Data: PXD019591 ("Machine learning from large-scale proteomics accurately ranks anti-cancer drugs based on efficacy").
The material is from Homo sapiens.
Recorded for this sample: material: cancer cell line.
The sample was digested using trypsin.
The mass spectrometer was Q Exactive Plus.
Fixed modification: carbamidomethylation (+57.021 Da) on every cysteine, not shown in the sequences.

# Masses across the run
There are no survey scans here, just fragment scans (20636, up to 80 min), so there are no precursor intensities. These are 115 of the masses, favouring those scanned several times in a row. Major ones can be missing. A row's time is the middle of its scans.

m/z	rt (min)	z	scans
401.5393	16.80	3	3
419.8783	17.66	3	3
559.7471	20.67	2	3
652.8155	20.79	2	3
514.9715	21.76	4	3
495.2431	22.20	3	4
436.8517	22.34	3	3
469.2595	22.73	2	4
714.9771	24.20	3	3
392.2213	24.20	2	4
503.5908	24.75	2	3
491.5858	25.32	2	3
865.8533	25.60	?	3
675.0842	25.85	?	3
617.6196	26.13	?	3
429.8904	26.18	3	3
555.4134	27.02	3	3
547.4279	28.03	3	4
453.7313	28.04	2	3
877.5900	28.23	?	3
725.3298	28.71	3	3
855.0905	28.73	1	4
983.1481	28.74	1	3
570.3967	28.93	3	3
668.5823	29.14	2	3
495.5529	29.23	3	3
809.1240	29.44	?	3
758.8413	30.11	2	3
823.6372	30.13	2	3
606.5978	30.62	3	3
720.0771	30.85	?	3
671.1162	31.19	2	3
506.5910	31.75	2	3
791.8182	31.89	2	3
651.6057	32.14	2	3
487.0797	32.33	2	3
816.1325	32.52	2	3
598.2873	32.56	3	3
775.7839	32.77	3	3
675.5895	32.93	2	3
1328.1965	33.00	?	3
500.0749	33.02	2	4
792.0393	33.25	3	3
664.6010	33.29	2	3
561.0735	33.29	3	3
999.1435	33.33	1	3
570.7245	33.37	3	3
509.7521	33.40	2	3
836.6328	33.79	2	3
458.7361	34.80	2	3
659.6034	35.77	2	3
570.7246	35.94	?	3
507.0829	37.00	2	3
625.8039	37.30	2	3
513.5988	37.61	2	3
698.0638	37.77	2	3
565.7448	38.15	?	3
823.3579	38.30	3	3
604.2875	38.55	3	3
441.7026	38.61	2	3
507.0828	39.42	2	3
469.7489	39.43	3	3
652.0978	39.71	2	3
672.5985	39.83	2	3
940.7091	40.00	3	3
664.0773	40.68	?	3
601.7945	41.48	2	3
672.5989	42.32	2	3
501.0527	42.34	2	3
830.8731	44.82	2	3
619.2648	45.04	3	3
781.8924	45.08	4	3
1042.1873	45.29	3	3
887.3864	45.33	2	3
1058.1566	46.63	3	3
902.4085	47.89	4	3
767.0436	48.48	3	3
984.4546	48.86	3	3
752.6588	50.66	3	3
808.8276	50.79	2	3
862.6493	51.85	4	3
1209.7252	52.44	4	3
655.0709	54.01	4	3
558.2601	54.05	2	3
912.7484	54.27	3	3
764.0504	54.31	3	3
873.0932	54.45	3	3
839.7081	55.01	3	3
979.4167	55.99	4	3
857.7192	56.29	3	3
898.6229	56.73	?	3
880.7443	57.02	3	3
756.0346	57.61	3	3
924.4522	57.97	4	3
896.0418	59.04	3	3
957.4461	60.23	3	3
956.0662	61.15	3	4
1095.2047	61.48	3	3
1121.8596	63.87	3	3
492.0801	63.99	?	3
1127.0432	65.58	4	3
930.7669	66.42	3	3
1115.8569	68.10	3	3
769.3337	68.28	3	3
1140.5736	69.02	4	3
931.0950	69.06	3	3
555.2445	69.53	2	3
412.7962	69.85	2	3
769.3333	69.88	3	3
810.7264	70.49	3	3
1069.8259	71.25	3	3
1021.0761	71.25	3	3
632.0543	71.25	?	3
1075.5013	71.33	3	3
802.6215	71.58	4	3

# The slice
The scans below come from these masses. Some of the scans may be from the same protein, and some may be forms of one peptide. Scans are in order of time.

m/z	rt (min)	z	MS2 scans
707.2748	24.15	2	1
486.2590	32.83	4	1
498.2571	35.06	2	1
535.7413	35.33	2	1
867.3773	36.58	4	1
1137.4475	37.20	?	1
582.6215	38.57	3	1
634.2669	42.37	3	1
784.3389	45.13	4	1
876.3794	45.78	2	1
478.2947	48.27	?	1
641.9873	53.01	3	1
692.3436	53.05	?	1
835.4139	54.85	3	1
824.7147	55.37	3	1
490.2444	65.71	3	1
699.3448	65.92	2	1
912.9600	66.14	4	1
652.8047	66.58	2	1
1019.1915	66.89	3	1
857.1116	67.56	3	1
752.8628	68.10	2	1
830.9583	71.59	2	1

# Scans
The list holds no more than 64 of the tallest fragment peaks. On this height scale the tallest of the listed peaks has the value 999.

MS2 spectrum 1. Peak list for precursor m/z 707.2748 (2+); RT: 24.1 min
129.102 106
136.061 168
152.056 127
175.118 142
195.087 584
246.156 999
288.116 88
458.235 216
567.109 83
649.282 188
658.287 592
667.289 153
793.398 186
Matched peaks: 175.118 [y1 +R], 246.156 [y2 +A], 458.235 [y4 +PD], 195.087 [b2 +HG], 658.287 [prec-H3PO4(2+)]
Rank 1: HGSGS(+79.97)YGTEPDAR
Conf.: 0.35
Lower-ranked matches: HGS(+79.97)GSYGTEPDAR, 0.30; HGSGSY(+79.97)GTEPDAR, 0.15; HGSGSYGT(+79.97)EPDAR, 0.10
These differ only in where the modification sits.

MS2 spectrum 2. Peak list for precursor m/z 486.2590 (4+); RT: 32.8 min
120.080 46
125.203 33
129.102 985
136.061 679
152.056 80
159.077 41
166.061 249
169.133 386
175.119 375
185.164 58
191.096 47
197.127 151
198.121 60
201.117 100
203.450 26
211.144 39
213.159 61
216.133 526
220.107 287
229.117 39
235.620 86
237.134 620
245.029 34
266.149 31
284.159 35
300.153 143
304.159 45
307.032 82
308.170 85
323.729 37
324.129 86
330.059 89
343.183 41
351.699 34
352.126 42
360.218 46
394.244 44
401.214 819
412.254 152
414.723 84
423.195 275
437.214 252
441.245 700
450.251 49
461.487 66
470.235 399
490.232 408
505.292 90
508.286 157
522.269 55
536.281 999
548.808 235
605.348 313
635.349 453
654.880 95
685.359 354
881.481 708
Matched peaks: 175.119 [y1 +R], 304.159 [y2 +E], 401.214 [y3 +P], 490.232 [y8(2+)], 461.487 [y16(4+)], 237.134 [b2 +VH], 308.170 [b3 +A], 423.195 [b4 +D], 536.281 [b5 +L], 635.349 [b6 +V], 470.235 [y4-H3PO4], 235.620 [y4-H3PO4(2+)], 685.359 [y6-H3PO4], 343.183 [y6-H3PO4(2+)], 881.481 [y8-H3PO4], 441.245 [y8-H3PO4(2+)], 505.292 [y9-H3PO4(2+)], 548.808 [y10-H3PO4(2+)], 605.348 [y11-H3PO4(2+)], 654.880 [y12-H3PO4(2+)], 508.286 [a5], 169.133 [int PV-CO], 185.164 [int LV-CO], 197.127 [int PV], 198.121 [int SK-H2O], 213.159 [int LV], 216.133 [int SK], 229.117 [int DL], 266.149 [int PVS-H2O], 284.159 [int PVS], 300.153 [int ADL], 324.129 [int HAD], 412.254 [int SKPV], 437.214 [int HADL]
Rank 1: VHADLVISKPVSKS(+79.97)PER
Conf.: 0.99
Lower-ranked matches: none close

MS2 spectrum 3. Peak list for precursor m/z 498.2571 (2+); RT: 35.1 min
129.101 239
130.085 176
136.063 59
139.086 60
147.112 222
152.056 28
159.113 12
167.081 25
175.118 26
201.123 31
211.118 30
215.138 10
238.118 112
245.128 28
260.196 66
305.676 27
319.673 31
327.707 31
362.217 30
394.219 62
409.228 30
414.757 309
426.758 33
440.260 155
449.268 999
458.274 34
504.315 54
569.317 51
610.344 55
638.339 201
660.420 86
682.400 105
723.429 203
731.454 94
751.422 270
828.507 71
Matched peaks: 147.112 [y1 +K], 260.196 [y2 +L], 504.315 [y4 +PF], 660.420 [y5 +R], 731.454 [y6 +A], 828.507 [y7 +P], 414.757 [y7(2+)], 129.101 [y1-H2O], 130.085 [y1-NH3], 167.081 [b2-H3PO4], 238.118 [b3-H3PO4], 394.219 [b4-H3PO4], 638.339 [b6-H3PO4], 319.673 [b6-H3PO4(2+)], 751.422 [b7-H3PO4], 449.268 [prec-H3PO4(2+)], 245.128 [int PF], 569.317 [int PARPF], 682.400 [int PARPFL]
Rank 1: S(+79.97)PARPFLK
Conf.: 0.99
Lower-ranked matches: none close

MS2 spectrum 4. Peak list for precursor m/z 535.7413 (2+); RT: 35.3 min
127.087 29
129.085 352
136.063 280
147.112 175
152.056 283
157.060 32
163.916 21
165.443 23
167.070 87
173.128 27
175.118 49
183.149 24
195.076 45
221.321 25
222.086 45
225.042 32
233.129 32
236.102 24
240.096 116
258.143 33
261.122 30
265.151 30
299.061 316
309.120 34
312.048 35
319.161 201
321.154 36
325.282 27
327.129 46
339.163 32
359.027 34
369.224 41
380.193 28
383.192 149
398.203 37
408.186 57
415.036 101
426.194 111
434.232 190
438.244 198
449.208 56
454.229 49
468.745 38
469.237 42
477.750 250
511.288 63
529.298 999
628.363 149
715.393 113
Matched peaks: 147.112 [y1 +K], 319.161 [y3 +GD], 529.298 [y5 +PL], 265.151 [y5(2+)], 628.363 [y6 +V], 715.393 [y7 +S], 511.288 [y5-H2O], 157.060 [b2-H3PO4], 383.192 [int PLGD]
Rank 1: SS(+79.97)TSVPLGDK
Conf.: 0.50
Lower-ranked matches: S(+79.97)STSVPLGDK, 0.40
These differ only in where the modification sits.

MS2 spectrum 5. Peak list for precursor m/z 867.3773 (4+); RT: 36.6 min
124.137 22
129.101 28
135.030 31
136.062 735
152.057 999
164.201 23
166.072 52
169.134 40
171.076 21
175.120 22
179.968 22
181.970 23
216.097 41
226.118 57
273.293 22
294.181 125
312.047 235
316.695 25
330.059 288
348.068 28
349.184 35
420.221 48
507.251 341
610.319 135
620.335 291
Matched peaks: 175.120 [y1 +R], 349.184 [y3 +SS], 420.221 [y4 +A], 507.251 [y5 +S], 620.335 [y6 +L], 610.319 [b6], 171.076 [b2-H2O], 294.181 [int PPV]
Rank 1: TSQPPVPQGEAEEDSQGKEGPSGSGDS(+79.97)QLSASSR
Conf.: 0.15
Lower-ranked matches: TSQPPVPQGEAEEDSQGKEGPSGS(+79.97)GDSQLSASSR, 0.15; TSQPPVPQGEAEEDS(+79.97)QGKEGPSGSGDSQLSASSR, 0.15; TSQPPVPQGEAEEDSQGKEGPS(+79.97)GSGDSQLSASSR, 0.10; something else, 0.45
These differ only in where the modification sits.

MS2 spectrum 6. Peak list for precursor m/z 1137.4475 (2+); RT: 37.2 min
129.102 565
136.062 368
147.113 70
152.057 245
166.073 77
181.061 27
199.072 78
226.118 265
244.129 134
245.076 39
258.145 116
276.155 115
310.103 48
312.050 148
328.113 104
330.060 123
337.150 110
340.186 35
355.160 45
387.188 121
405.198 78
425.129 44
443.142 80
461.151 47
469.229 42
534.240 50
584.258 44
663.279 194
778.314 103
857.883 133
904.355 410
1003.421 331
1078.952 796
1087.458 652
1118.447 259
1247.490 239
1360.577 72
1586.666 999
Matched peaks: 147.113 [y1 +K], 276.155 [y2 +E], 405.198 [y3 +E], 534.240 [y4 +E], 663.279 [y5 +E], 778.314 [y6 +D], 461.151 [b4], 129.102 [y1-H2O], 258.145 [y2-H2O], 387.188 [y3-H2O], 904.355 [y8-H3PO4], 1003.421 [y9-H3PO4], 1118.447 [y10-H3PO4], 1247.490 [y11-H3PO4], 1360.577 [y12-H3PO4], 1586.666 [y14-H3PO4], 857.883 [y15-H3PO4(2+)], 199.072 [b2-H2O], 328.113 [b3-H2O], 443.142 [b4-H2O], 244.129 [int DK], 245.076 [int ED], 340.186 [int PEI], 469.229 [int PEIE], 584.258 [int PEIED]
Rank 1: ESEDKPEIEDVGS(+79.97)DEEEEK at M+1
Conf.: 0.90
Lower-ranked matches: none close

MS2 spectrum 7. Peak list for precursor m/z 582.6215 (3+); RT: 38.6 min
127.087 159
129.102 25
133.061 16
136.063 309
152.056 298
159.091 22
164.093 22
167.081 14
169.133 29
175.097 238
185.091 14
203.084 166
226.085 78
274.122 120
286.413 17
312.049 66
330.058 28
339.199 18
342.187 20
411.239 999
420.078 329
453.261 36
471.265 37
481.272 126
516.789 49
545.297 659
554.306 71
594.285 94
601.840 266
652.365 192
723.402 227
Matched peaks: 471.265 [y4], 411.239 [y7(2+) +PPR], 594.285 [y11(2+)], 203.084 [b2 +AM], 274.122 [b3 +A], 481.272 [y9-H3PO4(2+)], 516.789 [y10-H3PO4(2+)], 545.297 [y11-H3PO4(2+)], 601.840 [y12-H3PO4(2+)], 652.365 [y13-H3PO4(2+)], 723.402 [y15-H3PO4(2+)]
Rank 1: AMAATLGAGT(+79.97)PPRPQAR
Conf.: 0.99
Lower-ranked matches: none close

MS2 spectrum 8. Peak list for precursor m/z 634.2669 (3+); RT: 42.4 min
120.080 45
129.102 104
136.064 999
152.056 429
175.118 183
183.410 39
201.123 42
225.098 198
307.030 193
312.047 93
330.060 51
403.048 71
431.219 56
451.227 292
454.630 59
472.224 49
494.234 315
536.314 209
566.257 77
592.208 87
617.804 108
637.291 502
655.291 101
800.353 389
Matched peaks: 175.118 [y1 +R], 451.227 [y3 +FE], 566.257 [y4 +D], 637.291 [y5 +A], 800.353 [y6 +Y], 655.291 [y11(2+)], 225.098 [b2 +SH], 592.208 [b5 +S(+79.97)SL], 494.234 [b5-H3PO4], 201.123 [int SL], 120.080 [imm. F]
Rank 1: SHS(+79.97)SLPPNNSYADFER
Conf.: 0.55
Lower-ranked matches: SHSS(+79.97)LPPNNSYADFER, 0.30; something else, 0.15
These differ only in where the modification sits.

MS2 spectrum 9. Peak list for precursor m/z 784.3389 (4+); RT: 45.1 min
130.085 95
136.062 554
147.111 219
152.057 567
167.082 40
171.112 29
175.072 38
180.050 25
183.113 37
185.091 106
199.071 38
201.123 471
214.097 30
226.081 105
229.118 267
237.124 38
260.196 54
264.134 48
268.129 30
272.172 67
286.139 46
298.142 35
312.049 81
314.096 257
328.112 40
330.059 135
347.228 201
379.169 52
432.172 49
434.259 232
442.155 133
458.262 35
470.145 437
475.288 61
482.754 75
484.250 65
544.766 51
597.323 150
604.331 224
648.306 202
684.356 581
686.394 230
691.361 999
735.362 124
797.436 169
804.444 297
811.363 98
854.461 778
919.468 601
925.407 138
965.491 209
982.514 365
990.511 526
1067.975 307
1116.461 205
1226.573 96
Matched peaks: 147.111 [y1 +K], 260.196 [y2 +L], 347.228 [y3 +S], 475.288 [y4 +Q], 604.331 [y5 +E], 691.361 [y6 +S], 804.444 [y7 +L], 919.468 [y8 +D], 990.511 [y9 +A], 229.118 [b2 +VE], 130.085 [y1-NH3], 458.262 [y4-NH3], 298.142 [b3-H3PO4], 201.123 [a2], 286.139 [int VAD], 432.172 [int SEQS]
Rank 1: VES(+79.97)EESGDEEGKKHSS(+79.97)GIVADLSEQSLK
Conf.: 0.20
Lower-ranked matches: VES(+79.97)EESGDEEGKKHS(+79.97)SGIVADLSEQSLK, 0.20; VESEES(+79.97)GDEEGKKHSS(+79.97)GIVADLSEQSLK, 0.15; VES(+79.97)EES(+79.97)GDEEGKKHSSGIVADLSEQSLK, 0.10; something else, 0.35
These differ only in where the modification sits.

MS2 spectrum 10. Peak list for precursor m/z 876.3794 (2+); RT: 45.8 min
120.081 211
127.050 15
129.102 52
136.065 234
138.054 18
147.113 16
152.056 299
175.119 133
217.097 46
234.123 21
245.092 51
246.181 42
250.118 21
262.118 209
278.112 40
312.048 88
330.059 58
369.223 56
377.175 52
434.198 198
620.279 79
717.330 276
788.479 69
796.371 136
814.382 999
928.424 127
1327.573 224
Matched peaks: 175.119 [y1 +R], 377.175 [y3 +SD], 434.198 [y4 +G], 620.279 [y5 +W], 717.330 [y6 +P], 814.382 [y7 +P], 928.424 [y8 +N], 1327.573 [y13], 262.118 [b2 +FN], 796.371 [y7-H2O], 245.092 [b2-NH3], 234.123 [a2], 250.118 [int NY-CO], 278.112 [int NY], 120.081 [imm. F]
Rank 1: FNYGGGNNNPPWGSDR
Conf.: 0.99
Lower-ranked matches: none close

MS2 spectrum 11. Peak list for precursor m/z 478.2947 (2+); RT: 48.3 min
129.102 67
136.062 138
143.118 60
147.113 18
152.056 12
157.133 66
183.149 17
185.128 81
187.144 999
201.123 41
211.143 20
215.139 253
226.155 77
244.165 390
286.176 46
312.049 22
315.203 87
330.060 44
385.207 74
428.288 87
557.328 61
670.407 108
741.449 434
Matched peaks: 147.113 [y1 +K], 244.165 [y2 +P], 315.203 [y3 +A], 428.288 [y4 +L], 557.328 [y5 +E], 670.407 [y6 +L], 741.449 [y7 +A], 215.139 [b2 +TL], 286.176 [b3 +A], 129.102 [y1-H2O], 226.155 [y2-H2O], 187.144 [a2], 157.133 [int LA-CO], 185.128 [int LA]
Rank 1: TLALELAPK
Conf.: 0.99
Lower-ranked matches: none close

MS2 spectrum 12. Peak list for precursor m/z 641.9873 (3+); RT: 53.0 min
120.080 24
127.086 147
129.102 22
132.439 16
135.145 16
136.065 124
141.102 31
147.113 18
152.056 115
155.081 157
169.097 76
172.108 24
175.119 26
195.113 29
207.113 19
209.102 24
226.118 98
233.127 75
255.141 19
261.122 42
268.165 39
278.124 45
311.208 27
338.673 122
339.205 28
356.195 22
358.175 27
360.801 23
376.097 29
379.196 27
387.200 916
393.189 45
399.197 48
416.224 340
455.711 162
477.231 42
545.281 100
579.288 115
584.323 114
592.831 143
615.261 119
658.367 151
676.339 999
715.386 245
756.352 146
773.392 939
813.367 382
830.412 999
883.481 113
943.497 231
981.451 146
Matched peaks: 175.119 [y1 +R], 416.224 [y4 +PSG], 579.288 [y5 +Y], 676.339 [y6 +P], 338.673 [y6(2+)], 773.392 [y7 +P], 387.200 [y7(2+)], 830.412 [y8 +G], 943.497 [y9 +L], 209.102 [b2 +AH], 376.097 [b3 +S(+79.97)], 813.367 [b8], 455.711 [b9(2+) +P], 981.451 [b10 +A], 399.197 [y4-NH3], 278.124 [b3-H3PO4], 545.281 [b6-H3PO4], 658.367 [b7-H3PO4], 715.386 [b8-H3PO4], 883.481 [b10-H3PO4], 127.086 [int PG-CO], 141.102 [int PA-CO], 155.081 [int PG], 169.097 [int PA], 195.113 [int PP], 226.118 [int GPA], 233.127 [int PY-CO], 261.122 [int PY], 268.165 [int PGL], 358.175 [int PPY]
Rank 1: AHS(+79.97)PGLLGPALGPPYPSGR
Conf.: 0.99
Lower-ranked matches: none close

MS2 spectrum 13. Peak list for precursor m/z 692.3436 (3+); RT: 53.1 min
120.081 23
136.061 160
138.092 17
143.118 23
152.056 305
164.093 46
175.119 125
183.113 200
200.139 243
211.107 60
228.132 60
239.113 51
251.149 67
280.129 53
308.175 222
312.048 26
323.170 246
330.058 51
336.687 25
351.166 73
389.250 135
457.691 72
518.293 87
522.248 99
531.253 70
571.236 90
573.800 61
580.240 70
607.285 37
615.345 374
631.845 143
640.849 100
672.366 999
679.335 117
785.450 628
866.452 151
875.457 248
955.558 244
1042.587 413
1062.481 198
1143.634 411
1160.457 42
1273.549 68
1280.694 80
Matched peaks: 175.119 [y1 +R], 389.250 [y3 +TL], 518.293 [y4 +E], 615.345 [y5 +P], 308.175 [y5(2+)], 672.366 [y6 +G], 336.687 [y6(2+)], 785.450 [y7 +L], 955.558 [y9 +GI], 1042.587 [y10 +S], 1143.634 [y11 +T], 1280.694 [y12 +H], 640.849 [y12(2+)], 228.132 [b2 +QV], 631.845 [y12-H2O(2+)], 875.457 [y17-H3PO4(2+)], 211.107 [b2-NH3], 457.691 [b8-H2O(2+)], 1160.457 [b11-NH3], 580.240 [b11-H2O(2+)], 1273.549 [b12-NH3], 200.139 [a2], 239.113 [int HT], 251.149 [int LH]
Rank 1: QVSAS(+79.97)ELHTSGILGPETLR
Conf.: 0.60
Lower-ranked matches: QVS(+79.97)ASELHTSGILGPETLR, 0.40
These differ only in where the modification sits.

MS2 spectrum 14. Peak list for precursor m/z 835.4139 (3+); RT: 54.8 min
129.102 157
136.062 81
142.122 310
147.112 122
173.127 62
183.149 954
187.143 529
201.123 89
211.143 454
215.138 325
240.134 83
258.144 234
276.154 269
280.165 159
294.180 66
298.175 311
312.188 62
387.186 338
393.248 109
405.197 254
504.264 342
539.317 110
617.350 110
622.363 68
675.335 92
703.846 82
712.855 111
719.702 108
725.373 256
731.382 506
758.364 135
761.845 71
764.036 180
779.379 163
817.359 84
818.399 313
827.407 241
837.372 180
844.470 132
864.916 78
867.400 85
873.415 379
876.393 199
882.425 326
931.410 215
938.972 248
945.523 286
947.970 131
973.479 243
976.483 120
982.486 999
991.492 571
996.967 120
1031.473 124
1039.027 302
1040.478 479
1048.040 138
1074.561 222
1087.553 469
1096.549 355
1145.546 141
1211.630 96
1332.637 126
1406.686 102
Matched peaks: 147.112 [y1 +K], 276.154 [y2 +E], 405.197 [y3 +E], 504.264 [y4 +V], 617.350 [y5 +I], 731.382 [y6 +N], 844.470 [y7 +L], 945.523 [y8 +T], 1074.561 [y9 +E], 1211.630 [y10 +H], 761.845 [y13(2+) +GS(+79.97)S], 876.393 [y15(2+) +TQ], 996.967 [y17(2+) +LQ], 1040.478 [y18(2+) +S], 1145.546 [y20(2+) +PL], 764.036 [y20(3+)], 215.138 [b2 +IT], 312.188 [b3 +P], 129.102 [y1-H2O], 258.144 [y2-H2O], 387.186 [y3-H2O], 712.855 [y13-H3PO4(2+)], 817.359 [y14-NH3(2+)], 827.407 [y15-H3PO4(2+)], 931.410 [y16-H2O(2+)], 947.970 [y17-H3PO4(2+)], 991.492 [y18-H3PO4(2+)], 1031.473 [y18-H2O(2+)], 1048.040 [y19-H3PO4(2+)], 1096.549 [y20-H3PO4(2+)], 294.180 [b3-H2O], 187.143 [a2], 173.127 [int LS-CO], 183.149 [int PL-CO], 201.123 [int LS], 211.143 [int PL], 280.165 [int PLS-H2O], 298.175 [int PLS], 539.317 [int PLSLQ]
Rank 1: ITPLSLQTQGS(+79.97)SHETLNIVEEK
Conf.: 0.55
Lower-ranked matches: ITPLSLQTQGSS(+79.97)HETLNIVEEK, 0.40
These differ only in where the modification sits.

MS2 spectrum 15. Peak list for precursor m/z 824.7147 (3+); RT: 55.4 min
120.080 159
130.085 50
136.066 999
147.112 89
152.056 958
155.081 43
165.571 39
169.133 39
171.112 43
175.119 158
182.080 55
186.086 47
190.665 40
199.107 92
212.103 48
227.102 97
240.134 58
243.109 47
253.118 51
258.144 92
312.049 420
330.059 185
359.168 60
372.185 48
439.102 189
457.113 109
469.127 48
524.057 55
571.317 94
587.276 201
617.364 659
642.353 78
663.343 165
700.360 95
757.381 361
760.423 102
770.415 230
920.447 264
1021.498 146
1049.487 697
Matched peaks: 147.112 [y1 +K], 617.364 [y5], 359.168 [b3 +RSD], 587.276 [b5 +LD], 700.360 [b6 +L], 757.381 [b7 +G], 920.447 [b8 +Y], 1049.487 [b9 +E], 130.085 [y1-NH3], 663.343 [y13-H3PO4(2+)], 1021.498 [a9]
Rank 1: RSDLDLGYEPEGSAS(+79.97)PTPPYLK
Conf.: 0.45
Lower-ranked matches: RSDLDLGYEPEGSASPT(+79.97)PPYLK, 0.35; RSDLDLGYEPEGS(+79.97)ASPTPPYLK, 0.10
These differ only in where the modification sits.

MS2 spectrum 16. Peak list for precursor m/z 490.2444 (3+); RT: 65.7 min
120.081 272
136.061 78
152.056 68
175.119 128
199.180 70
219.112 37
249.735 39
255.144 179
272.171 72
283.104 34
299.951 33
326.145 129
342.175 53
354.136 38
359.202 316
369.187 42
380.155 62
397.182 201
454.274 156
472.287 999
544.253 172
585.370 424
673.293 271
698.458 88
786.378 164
Matched peaks: 175.119 [y1 +R], 272.171 [y2 +P], 359.202 [y3 +S], 472.287 [y4 +L], 585.370 [y5 +I], 698.458 [y6 +L], 255.144 [y2-NH3], 342.175 [y3-NH3], 454.274 [y4-H2O], 326.145 [b4-H3PO4], 397.182 [b5-H3PO4], 544.253 [b6-H3PO4], 673.293 [b7-H3PO4], 786.378 [b8-H3PO4], 219.112 [int AF], 120.081 [imm. F]
Rank 1: AS(+79.97)GQAFELILSPR
Conf.: 0.99
Lower-ranked matches: none close

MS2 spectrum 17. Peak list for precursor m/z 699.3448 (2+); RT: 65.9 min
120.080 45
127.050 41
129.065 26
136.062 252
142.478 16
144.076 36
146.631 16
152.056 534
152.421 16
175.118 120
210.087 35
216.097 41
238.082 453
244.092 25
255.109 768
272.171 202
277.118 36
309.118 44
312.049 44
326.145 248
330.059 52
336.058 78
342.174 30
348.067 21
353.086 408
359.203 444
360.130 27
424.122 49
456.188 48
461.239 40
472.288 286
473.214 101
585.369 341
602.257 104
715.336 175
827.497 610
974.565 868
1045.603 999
Compared with scan 16, this peptide measures about 71.04 Da lighter. Shared peaks include scan 16's y1, y2, y3, y4 and y5.
Matched peaks: 175.118 [y1 +R], 272.171 [y2 +P], 359.203 [y3 +S], 472.288 [y4 +L], 585.369 [y5 +I], 827.497 [y7 +EL], 974.565 [y8 +F], 1045.603 [y9 +A], 353.086 [b3 +S(+79.97)GQ], 424.122 [b4 +A], 342.174 [y3-NH3], 127.050 [b2-H3PO4], 255.109 [b3-H3PO4], 336.058 [b3-NH3], 326.145 [b4-H3PO4], 473.214 [b5-H3PO4], 602.257 [b6-H3PO4], 715.336 [b7-H3PO4], 277.118 [int FE], 461.239 [int AFEL], 120.080 [imm. F]
Rank 1: S(+79.97)GQAFELILSPR
Conf.: 0.99
Lower-ranked matches: none close

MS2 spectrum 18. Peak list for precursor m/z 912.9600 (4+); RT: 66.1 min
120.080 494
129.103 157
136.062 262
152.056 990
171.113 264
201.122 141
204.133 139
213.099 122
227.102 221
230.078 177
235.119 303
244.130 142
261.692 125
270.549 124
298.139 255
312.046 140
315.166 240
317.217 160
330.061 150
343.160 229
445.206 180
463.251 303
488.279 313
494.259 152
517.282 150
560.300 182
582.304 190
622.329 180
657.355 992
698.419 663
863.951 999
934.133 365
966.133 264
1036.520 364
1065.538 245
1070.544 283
Matched peaks: 204.133 [y2 +GK], 317.217 [y3 +L], 488.279 [y5 +GN], 698.419 [y7 +PI], 966.133 [y27(3+)], 171.113 [b2 +IG], 343.160 [b4 +DG], 494.259 [b10(2+)], 129.103 [y1-H2O], 315.166 [a4], 230.078 [int GDG], 120.080 [imm. F]
Rank 1: IGDGLSPLPHLTESSSFLSTVTSVSRDS(+79.97)PIGNLGK
Conf.: 0.20
Lower-ranked matches: IGDGLS(+79.97)PLPHLTESSSFLSTVTSVSRDSPIGNLGK, 0.10; something else, 0.70
These differ only in where the modification sits.

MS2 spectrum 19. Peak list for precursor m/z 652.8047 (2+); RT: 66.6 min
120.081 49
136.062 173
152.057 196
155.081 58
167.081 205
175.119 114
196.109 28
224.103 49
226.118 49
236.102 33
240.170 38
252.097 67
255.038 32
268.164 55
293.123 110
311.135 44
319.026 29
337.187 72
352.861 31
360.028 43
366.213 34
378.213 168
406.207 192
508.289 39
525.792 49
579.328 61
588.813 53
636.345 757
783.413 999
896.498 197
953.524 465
Matched peaks: 175.119 [y1 +R], 508.289 [y4 +FSV], 579.328 [y5 +A], 636.345 [y6 +G], 783.413 [y7 +F], 896.498 [y8 +L], 953.524 [y9 +G], 525.792 [y10(2+) +P], 255.038 [b2 +SS(+79.97)], 311.135 [b4-H3PO4], 155.081 [int PG], 268.164 [int PGL], 120.081 [imm. F]
Rank 1: SS(+79.97)PGLFGAFSVR
Conf.: 0.65
Lower-ranked matches: S(+79.97)SPGLFGAFSVR, 0.35
These differ only in where the modification sits.

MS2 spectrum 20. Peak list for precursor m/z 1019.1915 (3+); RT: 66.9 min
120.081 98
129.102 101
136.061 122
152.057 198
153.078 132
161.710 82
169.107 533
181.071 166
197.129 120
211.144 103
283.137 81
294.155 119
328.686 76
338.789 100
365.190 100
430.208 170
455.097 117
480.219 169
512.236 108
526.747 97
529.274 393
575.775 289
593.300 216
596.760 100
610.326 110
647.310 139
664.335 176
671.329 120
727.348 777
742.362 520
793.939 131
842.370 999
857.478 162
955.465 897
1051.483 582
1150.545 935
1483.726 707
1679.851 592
Matched peaks: no ion series assigned
Rank 1: unknown

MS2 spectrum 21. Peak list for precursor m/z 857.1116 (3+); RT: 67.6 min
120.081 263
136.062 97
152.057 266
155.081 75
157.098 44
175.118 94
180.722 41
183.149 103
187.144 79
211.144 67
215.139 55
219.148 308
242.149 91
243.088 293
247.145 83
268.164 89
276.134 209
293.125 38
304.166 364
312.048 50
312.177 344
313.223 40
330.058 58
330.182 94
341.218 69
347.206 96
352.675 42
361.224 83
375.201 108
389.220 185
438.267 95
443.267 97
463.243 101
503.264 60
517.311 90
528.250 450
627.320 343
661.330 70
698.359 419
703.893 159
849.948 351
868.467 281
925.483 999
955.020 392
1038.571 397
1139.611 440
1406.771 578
Matched peaks: 175.118 [y1 +R], 312.177 [y2 +H], 528.250 [y4 +SE], 627.320 [y5 +V], 698.359 [y6 +A], 868.467 [y8 +GL], 925.483 [y9 +G], 463.243 [y9(2+)], 1038.571 [y10 +L], 1139.611 [y11 +T], 1406.771 [y14 +PGL], 703.893 [y14(2+)], 247.145 [b2 +VF], 304.166 [b3 +G], 375.201 [b4 +A], 219.148 [a2], 347.206 [a4], 155.081 [int GP], 183.149 [int PI-CO], 187.144 [int LT-CO], 211.144 [int PI], 215.139 [int LT], 242.149 [int GAL], 268.164 [int LGP], 276.134 [int FGA], 341.218 [int LGGL], 389.220 [int FGAL], 120.081 [imm. F]
Rank 1: VFGALGPIGPSS(+79.97)PGLTLGGLAVSEHR
Conf.: 0.80
Lower-ranked matches: VFGALGPIGPS(+79.97)SPGLTLGGLAVSEHR, 0.15
These differ only in where the modification sits.

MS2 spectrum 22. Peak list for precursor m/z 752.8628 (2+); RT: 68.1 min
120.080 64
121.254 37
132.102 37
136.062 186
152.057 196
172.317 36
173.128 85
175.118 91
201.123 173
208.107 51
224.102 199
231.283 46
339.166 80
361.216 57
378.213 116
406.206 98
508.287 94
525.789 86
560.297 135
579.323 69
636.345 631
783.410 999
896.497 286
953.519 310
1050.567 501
Matched peaks: 175.118 [y1 +R], 361.216 [y3 +SV], 508.287 [y4 +F], 579.323 [y5 +A], 636.345 [y6 +G], 783.410 [y7 +F], 896.497 [y8 +L], 953.519 [y9 +G], 1050.567 [y10 +P], 525.789 [y10(2+)], 201.123 [b2 +LS], 560.297 [y11-H3PO4(2+)], 173.128 [a2], 120.080 [imm. F]
Rank 1: LSSS(+79.97)PGLFGAFSVR
Conf.: 0.95
Lower-ranked matches: none close

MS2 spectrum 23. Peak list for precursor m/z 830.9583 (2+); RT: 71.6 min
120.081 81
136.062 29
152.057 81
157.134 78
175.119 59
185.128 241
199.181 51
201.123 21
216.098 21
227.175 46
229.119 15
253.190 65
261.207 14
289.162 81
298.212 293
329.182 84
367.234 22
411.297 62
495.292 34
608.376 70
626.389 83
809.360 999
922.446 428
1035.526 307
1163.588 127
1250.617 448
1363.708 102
Matched peaks: 175.119 [y1 +R], 289.162 [y2 +N], 809.360 [y6], 922.446 [y7 +L], 1035.526 [y8 +L], 1163.588 [y9 +Q], 1250.617 [y10 +S], 1363.708 [y11 +L], 185.128 [b2 +AL], 298.212 [b3 +L], 411.297 [b4 +L], 626.389 [b6 +SQ], 608.376 [b6-H2O], 157.134 [a2], 199.181 [int LL-CO], 201.123 [int LS], 216.098 [int SQ], 227.175 [int LL], 329.182 [int LSQ]
Rank 1: ALLLSQLLPYMENR
Conf.: 0.99
Lower-ranked matches: none close

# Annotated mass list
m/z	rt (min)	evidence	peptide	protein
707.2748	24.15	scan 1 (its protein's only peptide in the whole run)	HGSGS(+79.97)YGTEPDAR (site uncertain)	BAIAP2L2 (rests on one peptide)
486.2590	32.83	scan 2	VHADLVISKPVSKS(+79.97)PER	ARID4B
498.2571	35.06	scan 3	S(+79.97)PARPFLK	MTCL1
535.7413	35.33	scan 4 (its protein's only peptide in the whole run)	SS(+79.97)TSVPLGDK (site uncertain)	NDE1 (rests on one peptide)
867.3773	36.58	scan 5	TSQPPVPQGEAEEDSQGKEGPSGSGDS(+79.97)QLSASSR (only a guess)	GTF3C1, if the peptide is right
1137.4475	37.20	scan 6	ESEDKPEIEDVGS(+79.97)DEEEEK at M+1	HSP90AA1
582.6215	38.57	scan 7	AMAATLGAGT(+79.97)PPRPQAR	EPPK1
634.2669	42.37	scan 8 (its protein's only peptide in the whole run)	SHS(+79.97)SLPPNNSYADFER (site uncertain)	DAPK3 (rests on one peptide)
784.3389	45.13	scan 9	VES(+79.97)EESGDEEGKKHSS(+79.97)GIVADLSEQSLK (only a guess)	PPP1R7, if the peptide is right
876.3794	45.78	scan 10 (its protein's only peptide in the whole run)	FNYGGGNNNPPWGSDR	CHD2 (rests on one peptide)
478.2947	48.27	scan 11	TLALELAPK	DHRS2
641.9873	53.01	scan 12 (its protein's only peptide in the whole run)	AHS(+79.97)PGLLGPALGPPYPSGR	BAIAP2L2 (rests on one peptide)
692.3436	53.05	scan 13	QVSAS(+79.97)ELHTSGILGPETLR (site uncertain)	EPPK1
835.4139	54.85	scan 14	ITPLSLQTQGS(+79.97)SHETLNIVEEK (site uncertain)	EPB41L2
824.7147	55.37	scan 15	RSDLDLGYEPEGSAS(+79.97)PTPPYLK (site uncertain)	AXIN1
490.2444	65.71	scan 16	AS(+79.97)GQAFELILSPR	STMN1
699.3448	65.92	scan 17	S(+79.97)GQAFELILSPR	STMN1
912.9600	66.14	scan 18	IGDGLSPLPHLTESSSFLSTVTSVSRDS(+79.97)PIGNLGK (only a guess)	MTCL1, if the peptide is right
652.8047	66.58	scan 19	SS(+79.97)PGLFGAFSVR (site uncertain)	RPRD2
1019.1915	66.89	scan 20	unknown	-
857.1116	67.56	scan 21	VFGALGPIGPSS(+79.97)PGLTLGGLAVSEHR (site uncertain)	PTOV1
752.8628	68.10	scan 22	LSSS(+79.97)PGLFGAFSVR	RPRD2
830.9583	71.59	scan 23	ALLLSQLLPYMENR	DHRS2

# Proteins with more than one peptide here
- Scans 1 and 12: 2 peptides of BAR/IMD domain-containing adapter protein 2-like 2 (BAIAP2L2, Q6UXY1). These scans cover residues 229-247 and 270-282 of its 529 residues.
- Scans 7 and 13: 2 peptides of Epiplakin (EPPK1, P58107). These scans cover residues 25-41 and 2716-2734 of its 5088 residues.
- Scans 11 and 23: 2 peptides of Dehydrogenase/reductase SDR family member 2, mitochondrial (DHRS2, Q13268). These scans cover residues 150-163 and 198-206 of its 280 residues.
- Scans 16 and 17: 2 peptides of Stathmin (STMN1, P16949). These scans cover residues 15-27 of its 149 residues.
- Scans 19 and 22: 2 peptides of Regulation of nuclear pre-mRNA domain-containing protein 2 (RPRD2, Q5VT52). These scans cover residues 906-919 of its 1461 residues.